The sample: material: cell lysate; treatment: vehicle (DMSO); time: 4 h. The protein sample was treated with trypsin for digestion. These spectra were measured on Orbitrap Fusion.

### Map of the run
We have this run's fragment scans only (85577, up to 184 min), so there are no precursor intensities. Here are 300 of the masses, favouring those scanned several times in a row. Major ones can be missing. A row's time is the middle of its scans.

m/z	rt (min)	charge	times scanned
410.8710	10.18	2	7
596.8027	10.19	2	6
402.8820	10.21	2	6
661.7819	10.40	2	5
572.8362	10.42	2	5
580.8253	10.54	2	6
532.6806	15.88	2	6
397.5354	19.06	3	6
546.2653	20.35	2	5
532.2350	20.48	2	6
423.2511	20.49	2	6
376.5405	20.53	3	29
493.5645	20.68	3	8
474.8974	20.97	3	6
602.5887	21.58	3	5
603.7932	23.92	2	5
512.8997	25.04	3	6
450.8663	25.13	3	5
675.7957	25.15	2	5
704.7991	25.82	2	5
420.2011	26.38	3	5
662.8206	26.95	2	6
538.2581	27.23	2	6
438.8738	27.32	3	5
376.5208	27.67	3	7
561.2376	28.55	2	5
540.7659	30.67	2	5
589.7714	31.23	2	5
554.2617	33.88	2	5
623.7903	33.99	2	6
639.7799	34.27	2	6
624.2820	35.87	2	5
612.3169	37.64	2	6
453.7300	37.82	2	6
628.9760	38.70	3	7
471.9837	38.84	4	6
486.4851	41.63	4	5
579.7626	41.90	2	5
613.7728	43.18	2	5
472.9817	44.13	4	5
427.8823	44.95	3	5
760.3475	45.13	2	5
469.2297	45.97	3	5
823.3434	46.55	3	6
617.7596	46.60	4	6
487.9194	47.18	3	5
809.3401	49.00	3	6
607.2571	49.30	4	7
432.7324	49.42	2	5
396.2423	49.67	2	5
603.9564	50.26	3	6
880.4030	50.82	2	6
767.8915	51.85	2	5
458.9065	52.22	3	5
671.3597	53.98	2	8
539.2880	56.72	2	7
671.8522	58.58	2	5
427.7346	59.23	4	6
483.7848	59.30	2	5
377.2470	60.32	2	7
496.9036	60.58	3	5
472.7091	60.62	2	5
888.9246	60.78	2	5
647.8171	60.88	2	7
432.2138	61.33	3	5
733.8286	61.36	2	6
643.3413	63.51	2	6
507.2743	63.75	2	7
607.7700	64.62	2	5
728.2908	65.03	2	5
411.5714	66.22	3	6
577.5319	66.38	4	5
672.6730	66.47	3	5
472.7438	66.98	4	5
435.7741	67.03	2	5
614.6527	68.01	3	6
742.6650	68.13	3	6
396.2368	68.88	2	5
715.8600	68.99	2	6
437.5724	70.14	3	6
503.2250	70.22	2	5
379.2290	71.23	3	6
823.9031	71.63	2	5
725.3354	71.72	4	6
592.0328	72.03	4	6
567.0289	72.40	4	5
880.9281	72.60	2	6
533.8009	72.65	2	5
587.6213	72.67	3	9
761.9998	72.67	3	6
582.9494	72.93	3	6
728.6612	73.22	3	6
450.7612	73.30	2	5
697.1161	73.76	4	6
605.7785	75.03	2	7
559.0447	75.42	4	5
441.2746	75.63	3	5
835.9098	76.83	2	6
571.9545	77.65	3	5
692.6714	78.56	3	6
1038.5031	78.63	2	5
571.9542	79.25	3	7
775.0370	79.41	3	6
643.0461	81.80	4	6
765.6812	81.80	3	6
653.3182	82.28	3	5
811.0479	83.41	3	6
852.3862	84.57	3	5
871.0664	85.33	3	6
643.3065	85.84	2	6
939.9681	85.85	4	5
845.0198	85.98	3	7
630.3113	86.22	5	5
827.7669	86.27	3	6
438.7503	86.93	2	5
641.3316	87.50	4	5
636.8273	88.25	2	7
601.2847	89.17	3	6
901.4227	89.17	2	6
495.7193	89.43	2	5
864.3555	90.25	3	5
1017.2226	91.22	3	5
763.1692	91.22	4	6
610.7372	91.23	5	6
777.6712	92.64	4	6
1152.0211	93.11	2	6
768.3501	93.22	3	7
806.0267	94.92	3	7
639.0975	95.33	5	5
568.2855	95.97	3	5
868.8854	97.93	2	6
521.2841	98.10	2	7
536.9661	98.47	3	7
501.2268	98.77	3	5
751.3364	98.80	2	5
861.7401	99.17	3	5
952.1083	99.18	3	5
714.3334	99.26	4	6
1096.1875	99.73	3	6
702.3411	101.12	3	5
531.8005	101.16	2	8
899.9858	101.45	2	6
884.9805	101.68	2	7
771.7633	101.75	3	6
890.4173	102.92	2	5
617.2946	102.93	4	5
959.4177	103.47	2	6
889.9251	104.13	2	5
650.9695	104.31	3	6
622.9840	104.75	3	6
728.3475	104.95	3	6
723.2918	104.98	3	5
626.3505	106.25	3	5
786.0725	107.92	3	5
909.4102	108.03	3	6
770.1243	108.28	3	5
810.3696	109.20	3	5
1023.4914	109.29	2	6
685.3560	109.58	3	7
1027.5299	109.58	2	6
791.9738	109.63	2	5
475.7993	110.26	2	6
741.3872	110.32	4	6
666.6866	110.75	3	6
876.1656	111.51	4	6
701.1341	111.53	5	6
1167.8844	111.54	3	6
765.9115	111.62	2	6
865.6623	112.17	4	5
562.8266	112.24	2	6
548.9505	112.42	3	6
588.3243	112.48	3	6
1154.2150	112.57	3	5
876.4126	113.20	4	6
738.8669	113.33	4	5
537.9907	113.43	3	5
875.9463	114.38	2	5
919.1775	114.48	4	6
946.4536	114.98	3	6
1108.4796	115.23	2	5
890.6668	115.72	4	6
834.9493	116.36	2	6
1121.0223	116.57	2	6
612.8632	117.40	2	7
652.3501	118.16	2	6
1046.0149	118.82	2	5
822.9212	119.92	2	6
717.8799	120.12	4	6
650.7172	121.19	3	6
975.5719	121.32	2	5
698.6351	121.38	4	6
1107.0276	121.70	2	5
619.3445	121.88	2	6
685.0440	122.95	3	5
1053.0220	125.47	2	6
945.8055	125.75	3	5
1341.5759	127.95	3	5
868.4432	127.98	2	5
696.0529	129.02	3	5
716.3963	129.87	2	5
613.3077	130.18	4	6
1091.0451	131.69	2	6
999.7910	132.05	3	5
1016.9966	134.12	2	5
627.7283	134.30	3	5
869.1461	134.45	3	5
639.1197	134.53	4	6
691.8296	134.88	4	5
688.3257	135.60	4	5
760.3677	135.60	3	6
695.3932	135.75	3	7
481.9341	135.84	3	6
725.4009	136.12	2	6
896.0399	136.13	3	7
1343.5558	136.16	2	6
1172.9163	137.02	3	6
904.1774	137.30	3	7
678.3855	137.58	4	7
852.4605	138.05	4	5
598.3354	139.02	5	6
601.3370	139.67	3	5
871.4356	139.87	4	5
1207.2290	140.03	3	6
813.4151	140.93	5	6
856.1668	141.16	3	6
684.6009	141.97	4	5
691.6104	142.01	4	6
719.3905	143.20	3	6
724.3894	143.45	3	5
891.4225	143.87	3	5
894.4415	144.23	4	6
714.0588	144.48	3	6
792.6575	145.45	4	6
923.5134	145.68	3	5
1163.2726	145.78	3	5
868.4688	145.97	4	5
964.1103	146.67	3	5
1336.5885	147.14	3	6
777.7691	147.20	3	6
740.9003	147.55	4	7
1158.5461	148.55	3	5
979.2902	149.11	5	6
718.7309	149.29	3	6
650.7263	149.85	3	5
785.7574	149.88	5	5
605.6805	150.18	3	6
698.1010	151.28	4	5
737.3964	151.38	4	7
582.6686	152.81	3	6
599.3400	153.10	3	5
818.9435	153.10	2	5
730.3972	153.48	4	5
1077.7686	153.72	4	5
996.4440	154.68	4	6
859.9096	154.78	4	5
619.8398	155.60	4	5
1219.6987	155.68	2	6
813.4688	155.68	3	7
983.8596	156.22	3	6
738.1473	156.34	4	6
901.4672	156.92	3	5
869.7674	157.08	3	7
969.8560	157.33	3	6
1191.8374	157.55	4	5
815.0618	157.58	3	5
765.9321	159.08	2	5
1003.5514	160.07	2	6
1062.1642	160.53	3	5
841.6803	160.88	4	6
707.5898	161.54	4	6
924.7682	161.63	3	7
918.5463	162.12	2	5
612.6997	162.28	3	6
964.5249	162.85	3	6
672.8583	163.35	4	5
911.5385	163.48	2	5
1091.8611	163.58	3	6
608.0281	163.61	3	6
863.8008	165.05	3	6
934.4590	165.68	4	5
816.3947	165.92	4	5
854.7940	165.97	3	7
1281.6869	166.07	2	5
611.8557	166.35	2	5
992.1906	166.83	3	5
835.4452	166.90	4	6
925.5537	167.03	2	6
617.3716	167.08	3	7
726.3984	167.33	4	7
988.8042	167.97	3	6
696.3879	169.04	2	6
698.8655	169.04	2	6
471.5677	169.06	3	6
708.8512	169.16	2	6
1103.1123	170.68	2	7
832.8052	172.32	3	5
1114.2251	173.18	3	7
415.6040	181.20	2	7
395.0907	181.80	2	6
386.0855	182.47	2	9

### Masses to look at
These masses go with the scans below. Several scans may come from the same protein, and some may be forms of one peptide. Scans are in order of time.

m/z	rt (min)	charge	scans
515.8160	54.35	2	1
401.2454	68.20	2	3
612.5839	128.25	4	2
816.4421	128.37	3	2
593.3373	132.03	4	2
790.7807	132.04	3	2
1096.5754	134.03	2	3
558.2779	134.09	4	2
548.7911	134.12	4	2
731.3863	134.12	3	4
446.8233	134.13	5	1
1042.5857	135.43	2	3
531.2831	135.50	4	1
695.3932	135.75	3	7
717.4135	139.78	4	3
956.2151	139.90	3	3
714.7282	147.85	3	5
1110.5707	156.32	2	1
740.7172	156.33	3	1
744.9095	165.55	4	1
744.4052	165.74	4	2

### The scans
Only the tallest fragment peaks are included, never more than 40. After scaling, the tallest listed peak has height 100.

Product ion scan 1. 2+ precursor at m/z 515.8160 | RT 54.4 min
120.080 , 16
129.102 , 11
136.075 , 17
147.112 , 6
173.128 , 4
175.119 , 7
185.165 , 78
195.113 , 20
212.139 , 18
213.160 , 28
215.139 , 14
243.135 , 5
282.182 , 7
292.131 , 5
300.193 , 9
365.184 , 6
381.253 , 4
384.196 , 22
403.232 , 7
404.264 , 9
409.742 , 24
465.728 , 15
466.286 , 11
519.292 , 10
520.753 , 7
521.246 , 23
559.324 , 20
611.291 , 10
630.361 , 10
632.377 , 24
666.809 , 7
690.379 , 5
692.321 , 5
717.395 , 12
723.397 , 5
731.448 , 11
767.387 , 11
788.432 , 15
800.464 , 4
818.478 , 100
Candidate: VISVLDRTK (high)
Fragment ions:
- y1, 147.112
- y3, 404.264
- y4, 519.292
- y5, 632.377
- y6, 731.448
- y7, 818.478
- y7++, 409.742
- y8++, 466.286
- b2, 213.160
- b3, 300.193
- y1-H2O, 129.102
- y7-H2O, 800.464
- b3-H2O, 282.182
- b4-H2O, 381.253
- a2, 185.165

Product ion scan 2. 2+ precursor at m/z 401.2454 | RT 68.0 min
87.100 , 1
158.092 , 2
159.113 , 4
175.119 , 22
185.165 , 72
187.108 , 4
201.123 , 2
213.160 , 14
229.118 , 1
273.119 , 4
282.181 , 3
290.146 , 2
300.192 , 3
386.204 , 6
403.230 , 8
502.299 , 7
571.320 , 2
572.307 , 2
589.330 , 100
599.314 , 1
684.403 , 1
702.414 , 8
Compared with scan 1, the neutral mass is about 229.14 Da lighter. Recurring here: scan 1's b2 and b3. Shifted by that mass: scan 1's y3 to 175.119 (y1 here), y4 to 290.146 (y2 here), y5 to 403.230 (y3 here), y6 to 502.299 (y4 here), y7 to 589.330 (y5 here).
Candidate: VISVLDR (high)
Fragment ions:
- y1, 175.119
- y2, 290.146
- y3, 403.230
- y4, 502.299
- y5, 589.330
- y6, 702.414
- b2, 213.160
- b3, 300.192
- y1-NH3, 158.092
- y2-NH3, 273.119
- y3-NH3, 386.204
- y5-H2O, 571.320
- y5-NH3, 572.307
- y6-H2O, 684.403
- b3-H2O, 282.181
- a2, 185.165
- int. SV-CO, 159.113
- int. SV, 187.108
- int. IS, 201.123
- int. LD, 229.118

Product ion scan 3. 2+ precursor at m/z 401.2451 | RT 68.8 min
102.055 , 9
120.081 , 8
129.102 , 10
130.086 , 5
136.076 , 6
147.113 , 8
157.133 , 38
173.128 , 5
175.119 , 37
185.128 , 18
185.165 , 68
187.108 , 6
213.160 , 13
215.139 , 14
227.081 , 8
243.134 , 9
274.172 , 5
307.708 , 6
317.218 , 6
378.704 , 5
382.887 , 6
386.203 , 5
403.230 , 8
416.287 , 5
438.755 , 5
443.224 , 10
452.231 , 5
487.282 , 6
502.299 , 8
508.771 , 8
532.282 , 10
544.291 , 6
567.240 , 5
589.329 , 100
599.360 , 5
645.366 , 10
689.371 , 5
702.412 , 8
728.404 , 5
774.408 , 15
Same precursor as scan 2. Shared peaks include that scan's b2, y1, y3, y4, y5 and y6.
Candidate: VISVLDR (high)
Fragment ions:
- y1, 175.119
- y3, 403.230
- y4, 502.299
- y5, 589.329
- y6, 702.412
- b2, 213.160
- y3-NH3, 386.203
- a2, 185.165
- int. SV, 187.108

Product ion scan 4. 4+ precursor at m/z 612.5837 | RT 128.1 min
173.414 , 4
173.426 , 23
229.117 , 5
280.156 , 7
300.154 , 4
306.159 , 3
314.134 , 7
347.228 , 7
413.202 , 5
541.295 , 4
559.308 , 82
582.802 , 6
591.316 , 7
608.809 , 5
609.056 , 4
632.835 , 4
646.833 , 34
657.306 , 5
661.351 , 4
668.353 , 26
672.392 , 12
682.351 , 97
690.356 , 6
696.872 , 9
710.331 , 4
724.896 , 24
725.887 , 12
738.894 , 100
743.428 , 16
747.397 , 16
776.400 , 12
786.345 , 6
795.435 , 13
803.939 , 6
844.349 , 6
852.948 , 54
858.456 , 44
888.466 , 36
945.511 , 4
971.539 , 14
Candidate: VRLYRPFC[+58.0055]AQALIDAIPDTVK (fairly high)
Fragment ions:
- y3, 347.228
- y5, 559.308
- y5++, 280.156
- y6, 672.392
- y7, 743.428
- y8, 858.456
- y9, 971.539
- b9++, 582.802
- b10++, 646.833
- b11++, 682.351
- b12++, 738.894
- b13++, 795.435
- b14++, 852.948
- b15++, 888.466
- y5-H2O, 541.295
- int. ID, 229.117
- int. IDA, 300.154
- int. PDT, 314.134
- int. PDTV, 413.202

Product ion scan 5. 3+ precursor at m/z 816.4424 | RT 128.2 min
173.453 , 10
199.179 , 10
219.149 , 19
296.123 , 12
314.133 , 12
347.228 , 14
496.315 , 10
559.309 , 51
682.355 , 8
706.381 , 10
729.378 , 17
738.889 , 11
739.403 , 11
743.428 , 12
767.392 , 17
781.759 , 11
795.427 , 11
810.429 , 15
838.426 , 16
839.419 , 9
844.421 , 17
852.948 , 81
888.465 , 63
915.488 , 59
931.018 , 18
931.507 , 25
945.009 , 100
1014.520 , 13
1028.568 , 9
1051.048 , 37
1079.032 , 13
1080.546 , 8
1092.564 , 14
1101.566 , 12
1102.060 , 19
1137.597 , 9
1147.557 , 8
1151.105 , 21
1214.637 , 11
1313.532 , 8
The same neutral mass as scan 4, in a different charge state and at about the same time. Shared peaks include that scan's b11++, b12++, b13++, b14++, b15++, y3, y5 and y7.
Candidate: VRLYRPFC[+58.0055]AQALIDAIPDTVK (fairly high)
Fragment ions:
- y3, 347.228
- y5, 559.309
- y7, 743.428
- b11++, 682.355
- b12++, 738.889
- b13++, 795.427
- b14++, 852.948
- b15++, 888.465
- b16++, 945.009
- b18++, 1051.048
- b19++, 1101.566
- b20++, 1151.105
- b9-NH3, 1147.557
- b19-H2O++, 1092.564
- parent-H2O+++, 810.429
- int. PDT-H2O, 296.123
- int. PDT, 314.133
- b19++ M+1, 1102.060

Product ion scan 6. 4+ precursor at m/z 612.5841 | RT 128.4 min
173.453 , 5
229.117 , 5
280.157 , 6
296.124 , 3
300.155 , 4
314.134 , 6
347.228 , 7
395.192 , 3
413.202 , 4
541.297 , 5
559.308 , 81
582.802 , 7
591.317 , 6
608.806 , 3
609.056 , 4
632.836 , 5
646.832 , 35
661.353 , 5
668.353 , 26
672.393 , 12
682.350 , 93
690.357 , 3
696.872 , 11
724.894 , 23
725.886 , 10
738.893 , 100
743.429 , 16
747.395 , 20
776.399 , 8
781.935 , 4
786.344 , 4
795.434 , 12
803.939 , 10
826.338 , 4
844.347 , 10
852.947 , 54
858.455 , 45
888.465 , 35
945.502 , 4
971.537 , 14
The same precursor as scan 4 and at about the same time. The peaks in common include scan 4's b15++, y3, y5, y5++, y6, y7, y8 and y9.
Candidate: VRLYRPFC[+58.0055]AQALIDAIPDTVK (fairly high)
Fragment ions:
- y3, 347.228
- y5, 559.308
- y5++, 280.157
- y6, 672.393
- y7, 743.429
- y8, 858.455
- y9, 971.537
- b9++, 582.802
- b10++, 646.832
- b11++, 682.350
- b12++, 738.893
- b13++, 795.434
- b14++, 852.947
- b15++, 888.465
- y5-H2O, 541.297
- int. ID, 229.117
- int. PDT-H2O, 296.124
- int. IDA, 300.155
- int. PDT, 314.134
- int. PDTV, 413.202

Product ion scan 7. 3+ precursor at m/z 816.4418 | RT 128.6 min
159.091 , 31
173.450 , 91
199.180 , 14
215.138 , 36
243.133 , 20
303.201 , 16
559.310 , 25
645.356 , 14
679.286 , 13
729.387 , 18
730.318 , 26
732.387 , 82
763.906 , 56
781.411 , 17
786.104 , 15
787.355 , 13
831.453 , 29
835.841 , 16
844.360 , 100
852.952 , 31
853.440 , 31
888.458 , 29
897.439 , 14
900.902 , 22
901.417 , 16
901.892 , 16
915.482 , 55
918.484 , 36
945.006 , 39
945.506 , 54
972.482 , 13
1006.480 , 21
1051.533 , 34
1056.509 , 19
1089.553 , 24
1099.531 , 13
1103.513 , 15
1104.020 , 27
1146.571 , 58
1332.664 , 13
Same precursor as scan 5 and at about the same time. The peaks in common include scan 5's b14++, b15++, b16++ and y5.
Candidate: VRLYRPFC[+58.0055]AQALIDAIPDTVK (low)
Fragment ions:
- y5, 559.310
- b14++, 852.952
- b15++, 888.458
- b16++, 945.006
- b9-H2O, 1146.571
- b16++ M+1, 945.506

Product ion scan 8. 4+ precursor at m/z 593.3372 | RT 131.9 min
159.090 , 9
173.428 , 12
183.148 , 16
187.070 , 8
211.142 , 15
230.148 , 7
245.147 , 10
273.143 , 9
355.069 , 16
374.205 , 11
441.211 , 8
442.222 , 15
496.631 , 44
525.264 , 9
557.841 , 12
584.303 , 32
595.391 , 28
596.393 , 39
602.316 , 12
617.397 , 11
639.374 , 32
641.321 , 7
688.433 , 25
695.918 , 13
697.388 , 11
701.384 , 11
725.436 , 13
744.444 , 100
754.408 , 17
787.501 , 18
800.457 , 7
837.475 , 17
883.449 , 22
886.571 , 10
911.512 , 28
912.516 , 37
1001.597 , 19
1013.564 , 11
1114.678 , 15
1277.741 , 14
Candidate: TKEPGALGEPLYLDVVAALKGTK (high)
Fragment ions:
- y6, 617.397
- y7, 688.433
- y8, 787.501
- y9, 886.571
- y10, 1001.597
- y11, 1114.678
- y11++, 557.841
- y12, 1277.741
- y12++, 639.374
- y13++, 695.918
- y14++, 744.444
- y14+++, 496.631
- y16++, 837.475
- b2, 230.148
- b6, 584.303
- b7, 697.388
- b8, 754.408
- b9, 883.449
- y15-NH3++, 800.457
- int. PL-CO, 183.148
- int. GE, 187.070
- int. PL, 211.142
- int. PLY, 374.205
- int. PGALGE, 525.264
- int. PLYLD, 602.316
- int. PLYLDV, 701.384

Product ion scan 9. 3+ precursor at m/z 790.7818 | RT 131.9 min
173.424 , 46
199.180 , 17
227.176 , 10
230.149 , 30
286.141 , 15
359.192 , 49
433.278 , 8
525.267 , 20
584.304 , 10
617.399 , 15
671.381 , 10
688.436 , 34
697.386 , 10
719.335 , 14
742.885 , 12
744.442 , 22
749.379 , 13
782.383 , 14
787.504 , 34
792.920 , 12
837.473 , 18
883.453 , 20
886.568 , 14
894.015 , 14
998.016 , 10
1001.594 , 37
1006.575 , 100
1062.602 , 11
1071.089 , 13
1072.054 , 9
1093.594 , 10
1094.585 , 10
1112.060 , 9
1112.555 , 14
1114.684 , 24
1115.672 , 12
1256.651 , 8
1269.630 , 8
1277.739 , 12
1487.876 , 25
Same neutral mass as scan 8, in a different charge state and at about the same time. The peaks in common include scan 8's y7, y8, y9, y10, y11, y12, y14++ and y16++.
Candidate: TKEPGALGEPLYLDVVAALKGTK (high)
Fragment ions:
- y4, 433.278
- y6, 617.399
- y7, 688.436
- y8, 787.504
- y9, 886.568
- y10, 1001.594
- y11, 1114.684
- y12, 1277.739
- y14, 1487.876
- y14++, 744.442
- y16++, 837.473
- y17++, 894.015
- y20++, 1006.575
- y20+++, 671.381
- y21++, 1071.089
- b2, 230.149
- b3, 359.192
- b6, 584.304
- b7, 697.386
- b9, 883.453
- b11, 1093.594
- b12, 1256.651
- b14++, 742.885
- int. PGALGE, 525.267

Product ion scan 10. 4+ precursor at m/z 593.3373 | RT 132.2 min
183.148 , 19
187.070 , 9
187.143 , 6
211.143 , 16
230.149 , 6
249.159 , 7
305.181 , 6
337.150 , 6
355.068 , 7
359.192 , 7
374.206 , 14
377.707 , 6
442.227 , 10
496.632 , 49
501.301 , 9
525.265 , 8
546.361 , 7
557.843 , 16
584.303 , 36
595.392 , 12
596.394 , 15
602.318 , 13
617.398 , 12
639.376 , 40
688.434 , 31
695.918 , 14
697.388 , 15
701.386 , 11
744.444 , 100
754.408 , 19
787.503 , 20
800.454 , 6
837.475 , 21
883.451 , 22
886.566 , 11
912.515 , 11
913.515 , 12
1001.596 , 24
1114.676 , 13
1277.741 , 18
The same precursor as scan 8 and at about the same time. The peaks in common include scan 8's y11, y11++, y12, y12++, y13++, y14++, y14+++ and y16++.
Candidate: TKEPGALGEPLYLDVVAALKGTK (high)
Fragment ions:
- y3, 305.181
- y5, 546.361
- y6, 617.398
- y7, 688.434
- y8, 787.503
- y9, 886.566
- y10, 1001.596
- y10++, 501.301
- y11, 1114.676
- y11++, 557.843
- y12, 1277.741
- y12++, 639.376
- y13++, 695.918
- y14++, 744.444
- y14+++, 496.632
- y16++, 837.475
- b2, 230.149
- b3, 359.192
- b6, 584.303
- b7, 697.388
- b8, 754.408
- b8++, 377.707
- b9, 883.451
- b9++, 442.227
- y15-NH3++, 800.454
- int. PL-CO, 183.148
- int. GE, 187.070
- int. PL, 211.143
- int. PLY, 374.206
- int. PGALGE, 525.265
- int. PLYLD, 602.318
- int. PLYLDV, 701.386

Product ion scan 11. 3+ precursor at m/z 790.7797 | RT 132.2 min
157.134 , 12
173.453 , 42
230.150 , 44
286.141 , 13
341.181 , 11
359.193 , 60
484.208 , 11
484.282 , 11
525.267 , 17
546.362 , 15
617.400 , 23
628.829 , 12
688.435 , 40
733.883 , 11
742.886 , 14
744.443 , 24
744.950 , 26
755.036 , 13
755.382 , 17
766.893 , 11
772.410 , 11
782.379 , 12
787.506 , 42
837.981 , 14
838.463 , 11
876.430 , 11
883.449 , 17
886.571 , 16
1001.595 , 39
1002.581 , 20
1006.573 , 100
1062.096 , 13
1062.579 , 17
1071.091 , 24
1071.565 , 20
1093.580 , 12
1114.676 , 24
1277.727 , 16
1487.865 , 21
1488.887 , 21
The same neutral mass as scan 8, in a different charge state and at about the same time. Recurring here: scan 8's y6, y7, y8, y9, y10, y11, y12 and y14++.
Candidate: TKEPGALGEPLYLDVVAALKGTK (high)
Fragment ions:
- y5, 546.362
- y6, 617.400
- y7, 688.435
- y8, 787.506
- y9, 886.571
- y10, 1001.595
- y11, 1114.676
- y12, 1277.727
- y14, 1487.865
- y14++, 744.443
- y20++, 1006.573
- y21++, 1071.091
- b2, 230.150
- b3, 359.193
- b9, 883.449
- b11, 1093.580
- b12++, 628.829
- b14++, 742.886
- b21++, 1062.096
- y21-NH3++, 1062.579
- b3-H2O, 341.181
- b14-H2O++, 733.883
- int. PGALGE, 525.267
- y14++ M+1, 744.950

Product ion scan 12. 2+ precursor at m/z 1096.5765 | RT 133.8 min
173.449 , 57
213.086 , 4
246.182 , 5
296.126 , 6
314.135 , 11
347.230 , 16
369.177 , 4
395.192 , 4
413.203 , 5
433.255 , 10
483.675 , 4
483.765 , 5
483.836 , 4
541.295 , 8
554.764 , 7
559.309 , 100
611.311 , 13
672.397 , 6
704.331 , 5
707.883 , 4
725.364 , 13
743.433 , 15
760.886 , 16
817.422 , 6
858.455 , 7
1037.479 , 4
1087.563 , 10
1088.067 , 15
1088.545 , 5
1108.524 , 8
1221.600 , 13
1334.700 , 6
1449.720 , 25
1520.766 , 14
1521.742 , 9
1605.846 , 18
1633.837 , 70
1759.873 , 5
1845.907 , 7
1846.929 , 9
Relative to scan 5, the neutral mass is about 255.17 Da lighter. Recurring here: scan 5's y3, y5 and y7. Shifted by that mass, divided by the ion's charge: that scan's b11++ to 554.764 (b9++ here), b12++ to 611.311 (b10++ here), b14++ to 725.364 (b12++ here), b15++ to 760.886 (b13++ here), b16++ to 817.422 (b14++ here).
Candidate: LYRPFC[+58.0055]AQALIDAIPDTVK (fairly high)
Fragment ions:
- y2, 246.182
- y3, 347.230
- y5, 559.309
- y6, 672.397
- y7, 743.433
- y8, 858.455
- y16, 1759.873
- b3, 433.255
- b8, 1037.479
- b9, 1108.524
- b9++, 554.764
- b10, 1221.600
- b10++, 611.311
- b11, 1334.700
- b12, 1449.720
- b12++, 725.364
- b13, 1520.766
- b13++, 760.886
- b14, 1633.837
- b14++, 817.422
- b16, 1845.907
- y5-H2O, 541.295
- a14, 1605.846
- parent-H2O++, 1087.563
- parent-NH3++, 1088.067
- int. PD, 213.086
- int. PDT-H2O, 296.126
- int. PDT, 314.135
- int. PDTV, 413.203

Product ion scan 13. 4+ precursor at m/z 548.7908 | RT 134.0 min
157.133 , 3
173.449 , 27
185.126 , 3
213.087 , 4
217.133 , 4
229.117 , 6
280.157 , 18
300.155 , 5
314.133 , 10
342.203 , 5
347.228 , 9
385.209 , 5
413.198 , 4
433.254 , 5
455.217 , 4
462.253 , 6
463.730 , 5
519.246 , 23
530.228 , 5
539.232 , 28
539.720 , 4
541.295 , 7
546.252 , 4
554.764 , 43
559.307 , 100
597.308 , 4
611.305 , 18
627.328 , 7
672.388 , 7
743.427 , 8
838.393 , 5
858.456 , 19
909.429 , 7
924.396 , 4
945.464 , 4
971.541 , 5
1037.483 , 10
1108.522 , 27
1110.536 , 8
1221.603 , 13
Same neutral mass as scan 12, in a different charge state and at about the same time. Recurring here: scan 12's b9++, b10, b10++, y3, y5, y6, y7 and y8.
Candidate: LYRPFC[+58.0055]AQALIDAIPDTVK (fairly high)
Fragment ions:
- y3, 347.228
- y4, 462.253
- y5, 559.307
- y5++, 280.157
- y6, 672.388
- y7, 743.427
- y8, 858.456
- y9, 971.541
- b3, 433.254
- b3++, 217.133
- b6, 838.393
- b7, 909.429
- b7++, 455.217
- b8, 1037.483
- b8++, 519.246
- b9, 1108.522
- b9++, 554.764
- b10, 1221.603
- b10++, 611.305
- y5-H2O, 541.295
- b9-NH3++, 546.252
- int. AL-CO, 157.133
- int. AL, 185.126
- int. PD, 213.087
- int. ID, 229.117
- int. IDA, 300.155
- int. PDT, 314.133
- int. LID, 342.203

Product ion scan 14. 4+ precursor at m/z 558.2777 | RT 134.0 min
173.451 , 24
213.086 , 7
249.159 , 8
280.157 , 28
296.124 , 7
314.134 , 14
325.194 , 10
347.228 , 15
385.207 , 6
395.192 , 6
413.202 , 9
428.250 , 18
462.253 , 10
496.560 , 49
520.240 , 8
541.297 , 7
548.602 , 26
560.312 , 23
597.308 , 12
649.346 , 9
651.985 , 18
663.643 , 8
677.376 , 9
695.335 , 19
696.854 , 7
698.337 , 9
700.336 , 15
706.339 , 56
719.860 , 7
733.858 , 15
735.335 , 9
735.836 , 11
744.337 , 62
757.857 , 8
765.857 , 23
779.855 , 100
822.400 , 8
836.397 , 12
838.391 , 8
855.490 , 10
Candidate: LYRPFC[+58.0055]AQALIDAIPDTVK + a calcium ion in place of two protons (+37.947 Da) (site open) (low)
Fragment ions:
- y3, 347.228
- y4, 462.253
- y5++, 280.157
- y11++, 597.308
- y13++, 696.854
- y17+++, 651.985
- y18+++, 706.339
- b5, 677.376
- b6, 838.391
- b12++, 744.337
- b13++, 779.855
- b14++, 836.397
- y5-H2O, 541.297
- b12-H2O++, 735.335
- a2, 249.159
- int. PD, 213.086
- int. PDT-H2O, 296.124
- int. PDT, 314.134
- int. PDTV, 413.202
- b12-H2O++ M+1, 735.836

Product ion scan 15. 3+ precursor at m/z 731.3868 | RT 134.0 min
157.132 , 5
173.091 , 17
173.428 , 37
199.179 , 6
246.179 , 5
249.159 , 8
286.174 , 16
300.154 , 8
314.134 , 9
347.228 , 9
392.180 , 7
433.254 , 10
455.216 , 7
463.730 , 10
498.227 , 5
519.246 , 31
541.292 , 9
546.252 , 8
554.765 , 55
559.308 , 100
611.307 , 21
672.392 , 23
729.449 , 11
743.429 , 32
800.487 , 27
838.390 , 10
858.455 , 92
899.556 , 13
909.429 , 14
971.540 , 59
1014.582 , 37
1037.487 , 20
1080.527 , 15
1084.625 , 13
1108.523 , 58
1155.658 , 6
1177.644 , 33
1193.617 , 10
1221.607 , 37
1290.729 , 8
The same neutral mass as scan 12, at another charge and at about the same time. The peaks in common include scan 12's b10, b10++, y2, y3, y5, y6, y7 and y8.
Candidate: LYRPFC[+58.0055]AQALIDAIPDTVK (fairly high)
Fragment ions:
- y2, 246.179
- y3, 347.228
- y5, 559.308
- y6, 672.392
- y7, 743.429
- y8, 858.455
- y9, 971.540
- y10, 1084.625
- y11, 1155.658
- b3, 433.254
- b6, 838.390
- b7, 909.429
- b7++, 455.216
- b8, 1037.487
- b8++, 519.246
- b9, 1108.523
- b9++, 554.765
- b10, 1221.607
- b10++, 611.307
- y5-H2O, 541.292
- b9-NH3++, 546.252
- a2, 249.159
- a9, 1080.527
- a10, 1193.617
- int. IDA, 300.154
- int. PDT, 314.134

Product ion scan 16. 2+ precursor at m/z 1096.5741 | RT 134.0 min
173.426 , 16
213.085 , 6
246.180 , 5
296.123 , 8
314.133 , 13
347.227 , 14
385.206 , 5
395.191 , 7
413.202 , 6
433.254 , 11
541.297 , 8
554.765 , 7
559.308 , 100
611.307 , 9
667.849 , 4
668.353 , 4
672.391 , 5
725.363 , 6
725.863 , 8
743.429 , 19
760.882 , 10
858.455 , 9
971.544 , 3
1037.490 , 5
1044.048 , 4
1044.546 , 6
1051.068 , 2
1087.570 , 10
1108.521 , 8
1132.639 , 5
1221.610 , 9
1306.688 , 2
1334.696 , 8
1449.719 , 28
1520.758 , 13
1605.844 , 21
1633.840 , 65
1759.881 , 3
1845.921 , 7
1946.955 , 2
Same neutral mass as scan 13, in a different charge state and at about the same time. Recurring here: that scan's b10, b10++, y3, y5, y6, y7, y8 and y9.
Candidate: LYRPFC[+58.0055]AQALIDAIPDTVK (fairly high)
Fragment ions:
- y2, 246.180
- y3, 347.227
- y5, 559.308
- y6, 672.391
- y7, 743.429
- y8, 858.455
- y9, 971.544
- y16, 1759.881
- b3, 433.254
- b8, 1037.490
- b9, 1108.521
- b9++, 554.765
- b10, 1221.610
- b10++, 611.307
- b11, 1334.696
- b11++, 667.849
- b12, 1449.719
- b12++, 725.363
- b13, 1520.758
- b13++, 760.882
- b14, 1633.840
- b16, 1845.921
- b17, 1946.955
- y5-H2O, 541.297
- a11, 1306.688
- a14, 1605.844
- parent-H2O++, 1087.570
- int. PD, 213.085
- int. PDT-H2O, 296.123
- int. PDT, 314.133
- int. PDTV, 413.202
- b11++ M+1, 668.353
- b12++ M+1, 725.863

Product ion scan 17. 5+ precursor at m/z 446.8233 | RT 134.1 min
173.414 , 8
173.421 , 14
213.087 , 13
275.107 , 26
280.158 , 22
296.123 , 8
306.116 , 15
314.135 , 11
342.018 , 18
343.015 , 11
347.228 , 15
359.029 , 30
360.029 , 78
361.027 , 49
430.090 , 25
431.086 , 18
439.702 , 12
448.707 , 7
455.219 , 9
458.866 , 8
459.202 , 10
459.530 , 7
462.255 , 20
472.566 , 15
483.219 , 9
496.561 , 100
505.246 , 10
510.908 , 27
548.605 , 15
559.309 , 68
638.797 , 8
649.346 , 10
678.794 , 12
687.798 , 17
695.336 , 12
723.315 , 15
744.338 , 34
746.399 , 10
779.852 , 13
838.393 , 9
Candidate: LYRPFC[+58.0055]AQALIDAIPDTVK with a calcium ion in place of two protons (+37.947 Da); the site is not settled (low)
Fragment ions:
- y3, 347.228
- y4, 462.255
- y5, 559.309
- y5++, 280.158
- y8++, 448.707
- y9++, 505.246
- b6, 838.393
- b7++, 455.219
- b12++, 744.338
- b13++, 779.852
- y8-H2O++, 439.702
- int. PDT-H2O, 296.123
- int. PDT, 314.135

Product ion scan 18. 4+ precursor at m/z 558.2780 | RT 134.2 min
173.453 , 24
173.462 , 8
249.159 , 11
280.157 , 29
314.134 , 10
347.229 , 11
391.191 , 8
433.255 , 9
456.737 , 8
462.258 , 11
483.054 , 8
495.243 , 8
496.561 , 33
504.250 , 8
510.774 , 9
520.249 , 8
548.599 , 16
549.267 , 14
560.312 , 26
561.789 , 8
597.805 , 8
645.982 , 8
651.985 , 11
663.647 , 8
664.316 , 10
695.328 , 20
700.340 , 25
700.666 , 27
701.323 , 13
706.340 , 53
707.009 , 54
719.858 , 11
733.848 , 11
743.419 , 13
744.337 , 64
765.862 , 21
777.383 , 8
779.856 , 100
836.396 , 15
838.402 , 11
Candidate: LYRPFC[+58.0055]AQALIDAIPDTVK, carrying a calcium ion in place of two protons (+37.947 Da) at an undetermined site (low)
Fragment ions:
- y3, 347.229
- y4, 462.258
- y5++, 280.157
- y10++, 561.789
- y17+++, 651.985
- y18+++, 706.340
- b3, 433.255
- b12++, 744.337
- b13++, 779.856
- b14++, 836.396
- a2, 249.159
- int. PDT, 314.134

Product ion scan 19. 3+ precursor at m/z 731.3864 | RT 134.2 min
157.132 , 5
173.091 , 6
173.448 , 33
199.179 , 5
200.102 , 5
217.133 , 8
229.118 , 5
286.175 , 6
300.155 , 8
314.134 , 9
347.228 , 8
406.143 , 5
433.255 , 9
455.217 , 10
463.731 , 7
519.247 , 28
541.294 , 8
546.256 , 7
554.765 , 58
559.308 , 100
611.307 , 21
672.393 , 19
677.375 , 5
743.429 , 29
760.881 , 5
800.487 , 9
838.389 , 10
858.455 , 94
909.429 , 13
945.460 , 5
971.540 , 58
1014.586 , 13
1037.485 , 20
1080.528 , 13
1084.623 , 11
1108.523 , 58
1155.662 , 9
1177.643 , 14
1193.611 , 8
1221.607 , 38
The same neutral mass as scan 12, in a different charge state and at about the same time. Recurring here: that scan's b10, b10++, b13++, y3, y5, y6, y7 and y8.
Candidate: LYRPFC[+58.0055]AQALIDAIPDTVK (fairly high)
Fragment ions:
- y3, 347.228
- y5, 559.308
- y6, 672.393
- y7, 743.429
- y8, 858.455
- y9, 971.540
- y10, 1084.623
- y11, 1155.662
- b3, 433.255
- b3++, 217.133
- b5, 677.375
- b6, 838.389
- b7, 909.429
- b7++, 455.217
- b8, 1037.485
- b8++, 519.247
- b9, 1108.523
- b9++, 554.765
- b10, 1221.607
- b10++, 611.307
- b13++, 760.881
- y5-H2O, 541.294
- b9-NH3++, 546.256
- a9, 1080.528
- a10, 1193.611
- int. AQ, 200.102
- int. ID, 229.118
- int. IDA, 300.155
- int. PDT, 314.134
- int. PFC[+58.0055], 406.143

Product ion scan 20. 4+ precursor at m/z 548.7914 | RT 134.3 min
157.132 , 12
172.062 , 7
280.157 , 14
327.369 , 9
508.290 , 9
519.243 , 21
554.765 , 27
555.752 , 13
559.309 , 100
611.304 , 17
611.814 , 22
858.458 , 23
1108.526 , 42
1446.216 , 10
Same neutral mass as scan 19, in a different charge state and at about the same time. Recurring here: scan 19's b8++, b9, b9++, b10++, y5 and y8.
Candidate: LYRPFC[+58.0055]AQALIDAIPDTVK (fairly high)
Fragment ions:
- y5, 559.309
- y5++, 280.157
- y8, 858.458
- b8++, 519.243
- b9, 1108.526
- b9++, 554.765
- b10++, 611.304

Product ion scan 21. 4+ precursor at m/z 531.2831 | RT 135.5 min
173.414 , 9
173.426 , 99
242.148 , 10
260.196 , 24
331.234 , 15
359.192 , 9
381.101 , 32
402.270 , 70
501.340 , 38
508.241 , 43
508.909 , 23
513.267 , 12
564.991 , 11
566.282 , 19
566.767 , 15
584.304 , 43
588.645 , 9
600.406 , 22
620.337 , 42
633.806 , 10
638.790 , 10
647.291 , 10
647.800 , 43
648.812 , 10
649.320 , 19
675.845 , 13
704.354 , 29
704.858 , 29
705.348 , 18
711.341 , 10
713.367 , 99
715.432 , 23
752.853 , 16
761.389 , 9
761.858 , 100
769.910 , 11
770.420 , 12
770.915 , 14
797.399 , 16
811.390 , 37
Compared with scan 10, the neutral mass is about 248.22 Da lighter. Shared peaks include that scan's b3 and b6. Moved by the same mass, divided by the ion's charge: that scan's y16++ to 713.367 (y13++ here).
Candidate: TKEPGALGEPLYLDVVAALK, carrying a calcium ion in place of two protons (+37.947 Da) at an undetermined site (fairly high)
Fragment ions:
- y2, 260.196
- y3, 331.234
- y4, 402.270
- y5, 501.340
- y6, 600.406
- y7, 715.432
- y13++, 713.367
- y14++, 769.910
- b3, 359.192
- b5, 513.267
- b6, 584.304
- b12++, 647.800
- b14++, 761.858
- b15++, 811.390
- y12-H2O++, 675.845
- y13-NH3++, 704.858
- y14-NH3++, 761.389
- b12-H2O++, 638.790
- b14-H2O++, 752.853
- int. GAL, 242.148

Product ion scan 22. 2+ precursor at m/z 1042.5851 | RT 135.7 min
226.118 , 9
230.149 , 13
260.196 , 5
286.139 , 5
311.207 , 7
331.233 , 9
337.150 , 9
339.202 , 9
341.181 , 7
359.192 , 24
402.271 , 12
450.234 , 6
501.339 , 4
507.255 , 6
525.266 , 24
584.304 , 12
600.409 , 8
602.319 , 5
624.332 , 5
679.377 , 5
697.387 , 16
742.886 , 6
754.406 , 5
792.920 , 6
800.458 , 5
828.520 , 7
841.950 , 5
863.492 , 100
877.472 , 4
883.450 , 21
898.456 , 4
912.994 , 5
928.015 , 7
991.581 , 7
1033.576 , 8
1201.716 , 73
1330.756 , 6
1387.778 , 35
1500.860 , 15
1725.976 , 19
Relative to scan 21, this peptide measures about 37.95 Da lighter. The peaks in common include that scan's b3, b6, y2, y3, y4, y5 and y6. Moved by the same mass, divided by the ion's charge: scan 21's b14++ to 742.886.
Candidate: TKEPGALGEPLYLDVVAALK (high)
Fragment ions:
- y2, 260.196
- y3, 331.233
- y4, 402.271
- y5, 501.339
- y6, 600.409
- y8, 828.520
- y9, 991.581
- y11, 1201.716
- y12, 1330.756
- y13, 1387.778
- y14, 1500.860
- y17, 1725.976
- y17++, 863.492
- y18++, 928.015
- b2, 230.149
- b3, 359.192
- b6, 584.304
- b7, 697.387
- b8, 754.406
- b9, 883.450
- b14++, 742.886
- b16++, 841.950
- b17++, 877.472
- b18++, 912.994
- b3-H2O, 341.181
- b7-H2O, 679.377
- parent-H2O++, 1033.576
- int. PGA, 226.118
- int. PGAL, 339.202
- int. PGALGE, 525.266
- int. PLYLD, 602.319

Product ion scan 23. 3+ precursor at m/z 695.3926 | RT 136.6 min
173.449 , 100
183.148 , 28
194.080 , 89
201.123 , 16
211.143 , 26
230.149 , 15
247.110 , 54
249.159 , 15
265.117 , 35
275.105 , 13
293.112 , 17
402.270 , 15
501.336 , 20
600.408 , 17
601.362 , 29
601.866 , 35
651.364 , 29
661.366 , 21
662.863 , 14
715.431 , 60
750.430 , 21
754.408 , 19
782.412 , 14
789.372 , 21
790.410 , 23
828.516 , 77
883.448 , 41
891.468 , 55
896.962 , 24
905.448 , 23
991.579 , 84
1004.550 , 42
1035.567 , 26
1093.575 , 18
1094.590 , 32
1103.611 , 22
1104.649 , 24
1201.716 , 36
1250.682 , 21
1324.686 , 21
The same neutral mass as scan 22, at another charge. Recurring here: scan 22's b8, b9, y4, y5, y6, y8, y9 and y11.
Candidate: TKEPGALGEPLYLDVVAALK (high)
Fragment ions:
- y4, 402.270
- y5, 501.336
- y6, 600.408
- y7, 715.431
- y8, 828.516
- y9, 991.579
- y11, 1201.716
- y11++, 601.362
- b2, 230.149
- b8, 754.408
- b9, 883.448
- b11, 1093.575
- y11++ M+1, 601.866

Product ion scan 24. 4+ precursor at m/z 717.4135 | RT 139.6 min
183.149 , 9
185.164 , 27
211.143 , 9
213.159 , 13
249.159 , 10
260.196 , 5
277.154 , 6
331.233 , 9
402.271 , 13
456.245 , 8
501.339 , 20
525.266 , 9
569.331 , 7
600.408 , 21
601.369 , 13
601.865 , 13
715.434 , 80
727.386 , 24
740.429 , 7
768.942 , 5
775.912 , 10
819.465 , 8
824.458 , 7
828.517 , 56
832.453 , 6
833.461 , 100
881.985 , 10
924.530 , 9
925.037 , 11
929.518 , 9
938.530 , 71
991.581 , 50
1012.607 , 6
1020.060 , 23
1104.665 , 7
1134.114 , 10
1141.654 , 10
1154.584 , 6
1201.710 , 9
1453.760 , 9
Relative to scan 23, this peptide measures about 782.47 Da heavier. Recurring here: scan 23's y4, y5, y6, y7, y8, y9 and y11. Shifted by that mass: scan 23's b2 to 1012.607 (b9 here).
Candidate: VISVLDRTKEPGALGEPLYLDVVAALK (high)
Fragment ions:
- y2, 260.196
- y3, 331.233
- y4, 402.271
- y5, 501.339
- y6, 600.408
- y7, 715.434
- y8, 828.517
- y9, 991.581
- y10, 1104.665
- y11, 1201.710
- b2, 213.159
- b9, 1012.607
- b10, 1141.654
- b14++, 740.429
- b15++, 768.942
- b16++, 833.461
- b17++, 881.985
- b18++, 938.530
- b19++, 1020.060
- b21++, 1134.114
- b16-H2O++, 824.458
- b18-H2O++, 929.518
- a2, 185.164
- int. PL-CO, 183.149
- int. PL, 211.143
- int. LY-CO, 249.159
- int. LY, 277.154
- int. TKEP, 456.245
- int. PGALGE, 525.266

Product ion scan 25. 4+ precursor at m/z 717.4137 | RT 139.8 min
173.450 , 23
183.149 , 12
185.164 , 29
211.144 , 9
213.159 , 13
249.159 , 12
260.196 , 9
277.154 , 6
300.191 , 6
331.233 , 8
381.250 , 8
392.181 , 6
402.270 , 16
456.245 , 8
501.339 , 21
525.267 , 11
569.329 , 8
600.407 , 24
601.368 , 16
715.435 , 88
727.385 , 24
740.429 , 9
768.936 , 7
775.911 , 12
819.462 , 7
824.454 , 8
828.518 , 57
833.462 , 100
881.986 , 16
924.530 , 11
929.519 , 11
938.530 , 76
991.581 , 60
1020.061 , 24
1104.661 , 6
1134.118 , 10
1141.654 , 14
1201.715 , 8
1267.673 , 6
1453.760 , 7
Same precursor as scan 24 and at about the same time. Shared peaks include that scan's y4, y5, y6, y7, y8, y9, y10 and y11.
Candidate: VISVLDRTKEPGALGEPLYLDVVAALK (high)
Fragment ions:
- y2, 260.196
- y3, 331.233
- y4, 402.270
- y5, 501.339
- y6, 600.407
- y7, 715.435
- y8, 828.518
- y9, 991.581
- y10, 1104.661
- y11, 1201.715
- y11++, 601.368
- b2, 213.159
- b3, 300.191
- b10, 1141.654
- b14++, 740.429
- b15++, 768.936
- b16++, 833.462
- b17++, 881.986
- b18++, 938.530
- b19++, 1020.061
- b21++, 1134.118
- b4-H2O, 381.250
- b16-H2O++, 824.454
- b18-H2O++, 929.519
- a2, 185.164
- int. PL-CO, 183.149
- int. PL, 211.144
- int. LY-CO, 249.159
- int. LY, 277.154
- int. YLD, 392.181
- int. TKEP, 456.245
- int. PGALGE, 525.267

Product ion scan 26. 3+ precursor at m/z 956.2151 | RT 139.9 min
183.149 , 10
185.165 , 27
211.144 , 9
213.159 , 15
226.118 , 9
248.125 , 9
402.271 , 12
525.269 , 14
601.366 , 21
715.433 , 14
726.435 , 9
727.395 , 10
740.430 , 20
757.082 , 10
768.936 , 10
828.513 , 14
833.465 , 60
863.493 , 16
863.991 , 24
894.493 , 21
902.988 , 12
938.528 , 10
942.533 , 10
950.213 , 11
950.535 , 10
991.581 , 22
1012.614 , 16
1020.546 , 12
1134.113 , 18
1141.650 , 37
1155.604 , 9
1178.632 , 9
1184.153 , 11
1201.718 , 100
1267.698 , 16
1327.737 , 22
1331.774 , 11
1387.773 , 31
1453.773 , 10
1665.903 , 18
Same neutral mass as scan 24, at another charge and at about the same time. Shared peaks include that scan's b16++, b18++, b21++, y4, y7, y8, y9 and y11.
Candidate: VISVLDRTKEPGALGEPLYLDVVAALK (fairly high)
Fragment ions:
- y4, 402.271
- y7, 715.433
- y8, 828.513
- y9, 991.581
- y11, 1201.718
- y11++, 601.366
- y13, 1387.773
- y17++, 863.493
- y25++, 1327.737
- b2, 213.159
- b9, 1012.614
- b10, 1141.650
- b14++, 740.430
- b15++, 768.936
- b16, 1665.903
- b16++, 833.465
- b18++, 938.528
- b21++, 1134.113
- a2, 185.165
- parent-H2O+++, 950.213
- parent-NH3+++, 950.535
- int. PL-CO, 183.149
- int. PL, 211.144
- int. PGA, 226.118
- int. PGALGE, 525.269
- y17++ M+1, 863.991

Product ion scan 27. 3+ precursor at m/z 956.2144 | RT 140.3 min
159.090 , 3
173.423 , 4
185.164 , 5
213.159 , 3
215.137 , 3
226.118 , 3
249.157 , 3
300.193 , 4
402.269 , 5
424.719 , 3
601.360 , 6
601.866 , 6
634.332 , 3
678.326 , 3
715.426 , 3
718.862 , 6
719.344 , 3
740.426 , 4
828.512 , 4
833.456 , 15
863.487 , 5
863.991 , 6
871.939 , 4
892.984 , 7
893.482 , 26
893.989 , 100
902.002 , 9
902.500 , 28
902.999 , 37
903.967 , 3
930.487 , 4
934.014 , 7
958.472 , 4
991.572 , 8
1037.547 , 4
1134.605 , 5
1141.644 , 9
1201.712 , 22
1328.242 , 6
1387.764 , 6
The same precursor as scan 26 and at about the same time. Shared peaks include scan 26's y4, y7, y8, y9, y11, y11++, y13 and y17++.
Candidate: VISVLDRTKEPGALGEPLYLDVVAALK (fairly high)
Fragment ions:
- y4, 402.269
- y7, 715.426
- y8, 828.512
- y9, 991.572
- y11, 1201.712
- y11++, 601.360
- y13, 1387.764
- y17++, 863.487
- b2, 213.159
- b3, 300.193
- b10, 1141.644
- b14++, 740.426
- b16++, 833.456
- a2, 185.164
- int. PGA, 226.118
- y11++ M+1, 601.866
- y17++ M+1, 863.991

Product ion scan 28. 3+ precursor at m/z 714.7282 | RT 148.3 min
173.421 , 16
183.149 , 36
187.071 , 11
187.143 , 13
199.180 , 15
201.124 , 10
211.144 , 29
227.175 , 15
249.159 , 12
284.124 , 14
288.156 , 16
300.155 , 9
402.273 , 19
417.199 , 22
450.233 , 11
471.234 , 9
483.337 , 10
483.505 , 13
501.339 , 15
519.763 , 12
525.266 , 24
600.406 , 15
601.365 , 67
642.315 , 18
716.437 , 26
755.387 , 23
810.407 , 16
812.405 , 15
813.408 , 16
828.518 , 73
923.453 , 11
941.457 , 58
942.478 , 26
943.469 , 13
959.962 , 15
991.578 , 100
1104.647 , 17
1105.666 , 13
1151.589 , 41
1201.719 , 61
Compared with scan 23, this peptide measures about 58.01 Da heavier. Shared peaks include scan 23's y4, y5, y6, y8, y9, y11 and y11++. Shifted by that mass: that scan's b2 to 288.156, b8 to 812.405, b9 to 941.457, b11 to 1151.589.
Candidate: TK[+58.0055]EPGALGEPLYLDVVAALK (medium)
Fragment ions:
- y4, 402.273
- y5, 501.339
- y6, 600.406
- y8, 828.518
- y9, 991.578
- y10, 1104.647
- y11, 1201.719
- y11++, 601.365
- b2, 288.156
- b3, 417.199
- b6, 642.315
- b7, 755.387
- b8, 812.405
- b9, 941.457
- b9++, 471.234
- b10++, 519.763
- b11, 1151.589
- b9-H2O, 923.453
- int. PL-CO, 183.149
- int. GE, 187.071
- int. PL, 211.144
- int. EPG, 284.124
- int. LGE, 300.155
- int. PGALGE, 525.266

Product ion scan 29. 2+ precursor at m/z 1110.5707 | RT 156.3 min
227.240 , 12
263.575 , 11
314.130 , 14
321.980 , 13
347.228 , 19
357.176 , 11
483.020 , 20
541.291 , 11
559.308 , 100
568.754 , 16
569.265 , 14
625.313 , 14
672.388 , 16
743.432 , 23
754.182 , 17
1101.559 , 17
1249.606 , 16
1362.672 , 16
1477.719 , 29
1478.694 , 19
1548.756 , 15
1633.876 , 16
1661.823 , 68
Candidate: [+27.9949]-LYRPFC[+58.0055]AQALIDAIPDTVK (very low)
Fragment ions:
- y3, 347.228
- y5, 559.308
- y6, 672.388
- y7, 743.432
- b9++, 568.754
- b10, 1249.606
- b10++, 625.313
- b11, 1362.672
- b12, 1477.719
- b13, 1548.756
- b14, 1661.823
- y5-H2O, 541.291
- parent-H2O++, 1101.559

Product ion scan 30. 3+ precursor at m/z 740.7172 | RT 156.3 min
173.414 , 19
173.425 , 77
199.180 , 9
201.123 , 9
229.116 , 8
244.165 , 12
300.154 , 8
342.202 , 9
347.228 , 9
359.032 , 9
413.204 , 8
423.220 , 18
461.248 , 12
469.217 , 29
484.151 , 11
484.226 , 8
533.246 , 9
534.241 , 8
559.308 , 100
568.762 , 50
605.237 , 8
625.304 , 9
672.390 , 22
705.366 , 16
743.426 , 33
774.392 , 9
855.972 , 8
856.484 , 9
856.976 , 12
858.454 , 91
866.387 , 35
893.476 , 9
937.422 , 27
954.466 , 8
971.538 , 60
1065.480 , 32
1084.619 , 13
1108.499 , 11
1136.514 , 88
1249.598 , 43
Candidate: [+27.9949]-LYRPFC[+58.0055]AQALIDAIPDTVK (very low)
Fragment ions:
- y3, 347.228
- y5, 559.308
- y6, 672.390
- y7, 743.426
- y8, 858.454
- y9, 971.538
- y10, 1084.619
- b3, 461.248
- b5, 705.366
- b6, 866.387
- b7, 937.422
- b7++, 469.217
- b8, 1065.480
- b8++, 533.246
- b9, 1136.514
- b9++, 568.762
- b10, 1249.598
- b10++, 625.304
- int. TV, 201.123
- int. ID, 229.116
- int. IDA, 300.154
- int. LID, 342.202
- int. PDTV, 413.204
- int. PFC[+58.0055]AQ, 605.237

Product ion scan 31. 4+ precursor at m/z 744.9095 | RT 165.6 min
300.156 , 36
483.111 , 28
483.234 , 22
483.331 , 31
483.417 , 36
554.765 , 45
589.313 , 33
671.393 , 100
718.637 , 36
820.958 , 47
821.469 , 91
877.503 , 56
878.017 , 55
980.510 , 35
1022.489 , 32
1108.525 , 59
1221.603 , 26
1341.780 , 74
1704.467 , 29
Candidate: LYRPFC[+58.0055]AQALIDAIPDTVKVISVLDR as its M+2 isotope (low)
Fragment ions:
- y12, 1341.780
- y12++, 671.393
- y15++, 820.958
- y16++, 877.503
- b9, 1108.525
- b9++, 554.765
- b10, 1221.603
- int. IDA, 300.156

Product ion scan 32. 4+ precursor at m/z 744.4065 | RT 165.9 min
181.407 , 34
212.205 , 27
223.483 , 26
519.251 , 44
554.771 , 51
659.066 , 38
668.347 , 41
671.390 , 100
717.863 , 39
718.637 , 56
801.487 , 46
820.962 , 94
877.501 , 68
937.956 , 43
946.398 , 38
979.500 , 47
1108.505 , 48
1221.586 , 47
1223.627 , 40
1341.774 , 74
Compared with scan 15, this peptide measures about 782.46 Da heavier. Recurring here: that scan's b8++, b9, b9++ and b10. Shifted by that mass: scan 15's y5 to 1341.774 (y12 here).
Candidate: LYRPFC[+58.0055]AQALIDAIPDTVKVISVLDR (low)
Fragment ions:
- y7, 801.487
- y12, 1341.774
- y12++, 671.390
- y15++, 820.962
- y16++, 877.501
- b8++, 519.251
- b9, 1108.505
- b9++, 554.771
- b10, 1221.586

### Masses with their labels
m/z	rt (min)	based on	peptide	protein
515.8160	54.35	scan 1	VISVLDRTK	nifJ
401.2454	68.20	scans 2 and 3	VISVLDR	nifJ
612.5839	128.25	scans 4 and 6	VRLYRPFC[+58.0055]AQALIDAIPDTVK	nifJ
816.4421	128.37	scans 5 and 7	VRLYRPFC[+58.0055]AQALIDAIPDTVK	nifJ
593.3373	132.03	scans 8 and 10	TKEPGALGEPLYLDVVAALKGTK	nifJ
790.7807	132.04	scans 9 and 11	TKEPGALGEPLYLDVVAALKGTK	nifJ
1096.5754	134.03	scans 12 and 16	LYRPFC[+58.0055]AQALIDAIPDTVK	nifJ
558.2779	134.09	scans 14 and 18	LYRPFC[+58.0055]AQALIDAIPDTVK + a calcium ion in place of two protons (+37.947 Da) (site open) (only a guess)	nifJ, if the peptide is right
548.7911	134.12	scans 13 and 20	LYRPFC[+58.0055]AQALIDAIPDTVK	nifJ
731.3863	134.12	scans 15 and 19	LYRPFC[+58.0055]AQALIDAIPDTVK	nifJ
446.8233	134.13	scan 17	LYRPFC[+58.0055]AQALIDAIPDTVK with a calcium ion in place of two protons (+37.947 Da) (unlocalised) (only a guess)	nifJ, if the peptide is right
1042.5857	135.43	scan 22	TKEPGALGEPLYLDVVAALK	nifJ
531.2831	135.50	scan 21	TKEPGALGEPLYLDVVAALK plus a calcium ion in place of two protons (+37.947 Da), site not determined	nifJ
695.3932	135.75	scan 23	TKEPGALGEPLYLDVVAALK	nifJ
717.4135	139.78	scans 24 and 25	VISVLDRTKEPGALGEPLYLDVVAALK	nifJ
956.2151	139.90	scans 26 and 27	VISVLDRTKEPGALGEPLYLDVVAALK	nifJ
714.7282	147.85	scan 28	TK[+58.0055]EPGALGEPLYLDVVAALK (uncertain)	nifJ, if the peptide is right
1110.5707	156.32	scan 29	[+27.9949]-LYRPFC[+58.0055]AQALIDAIPDTVK (only a guess)	nifJ, if the peptide is right
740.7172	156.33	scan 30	[+27.9949]-LYRPFC[+58.0055]AQALIDAIPDTVK (only a guess)	nifJ, if the peptide is right
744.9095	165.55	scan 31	LYRPFC[+58.0055]AQALIDAIPDTVKVISVLDR as its M+2 isotope (uncertain)	nifJ, if the peptide is right
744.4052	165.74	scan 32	LYRPFC[+58.0055]AQALIDAIPDTVKVISVLDR (uncertain)	nifJ, if the peptide is right

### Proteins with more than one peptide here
- Scans 1, 2, 3, 4, 5, 6, 8, 9, 10, 11, 12, 13, 15, 16, 19, 20, 21, 22, 23, 24, 25, 26 and 27: 7 peptides of Pyruvate:ferredoxin oxidoreductase (nifJ, A0A3E2VL12, Enterocloster citroniae). These scans cover residues 302-352 of its 1178 residues. Scans 7, 14, 17, 18, 28, 29, 30, 31 and 32 may belong here too.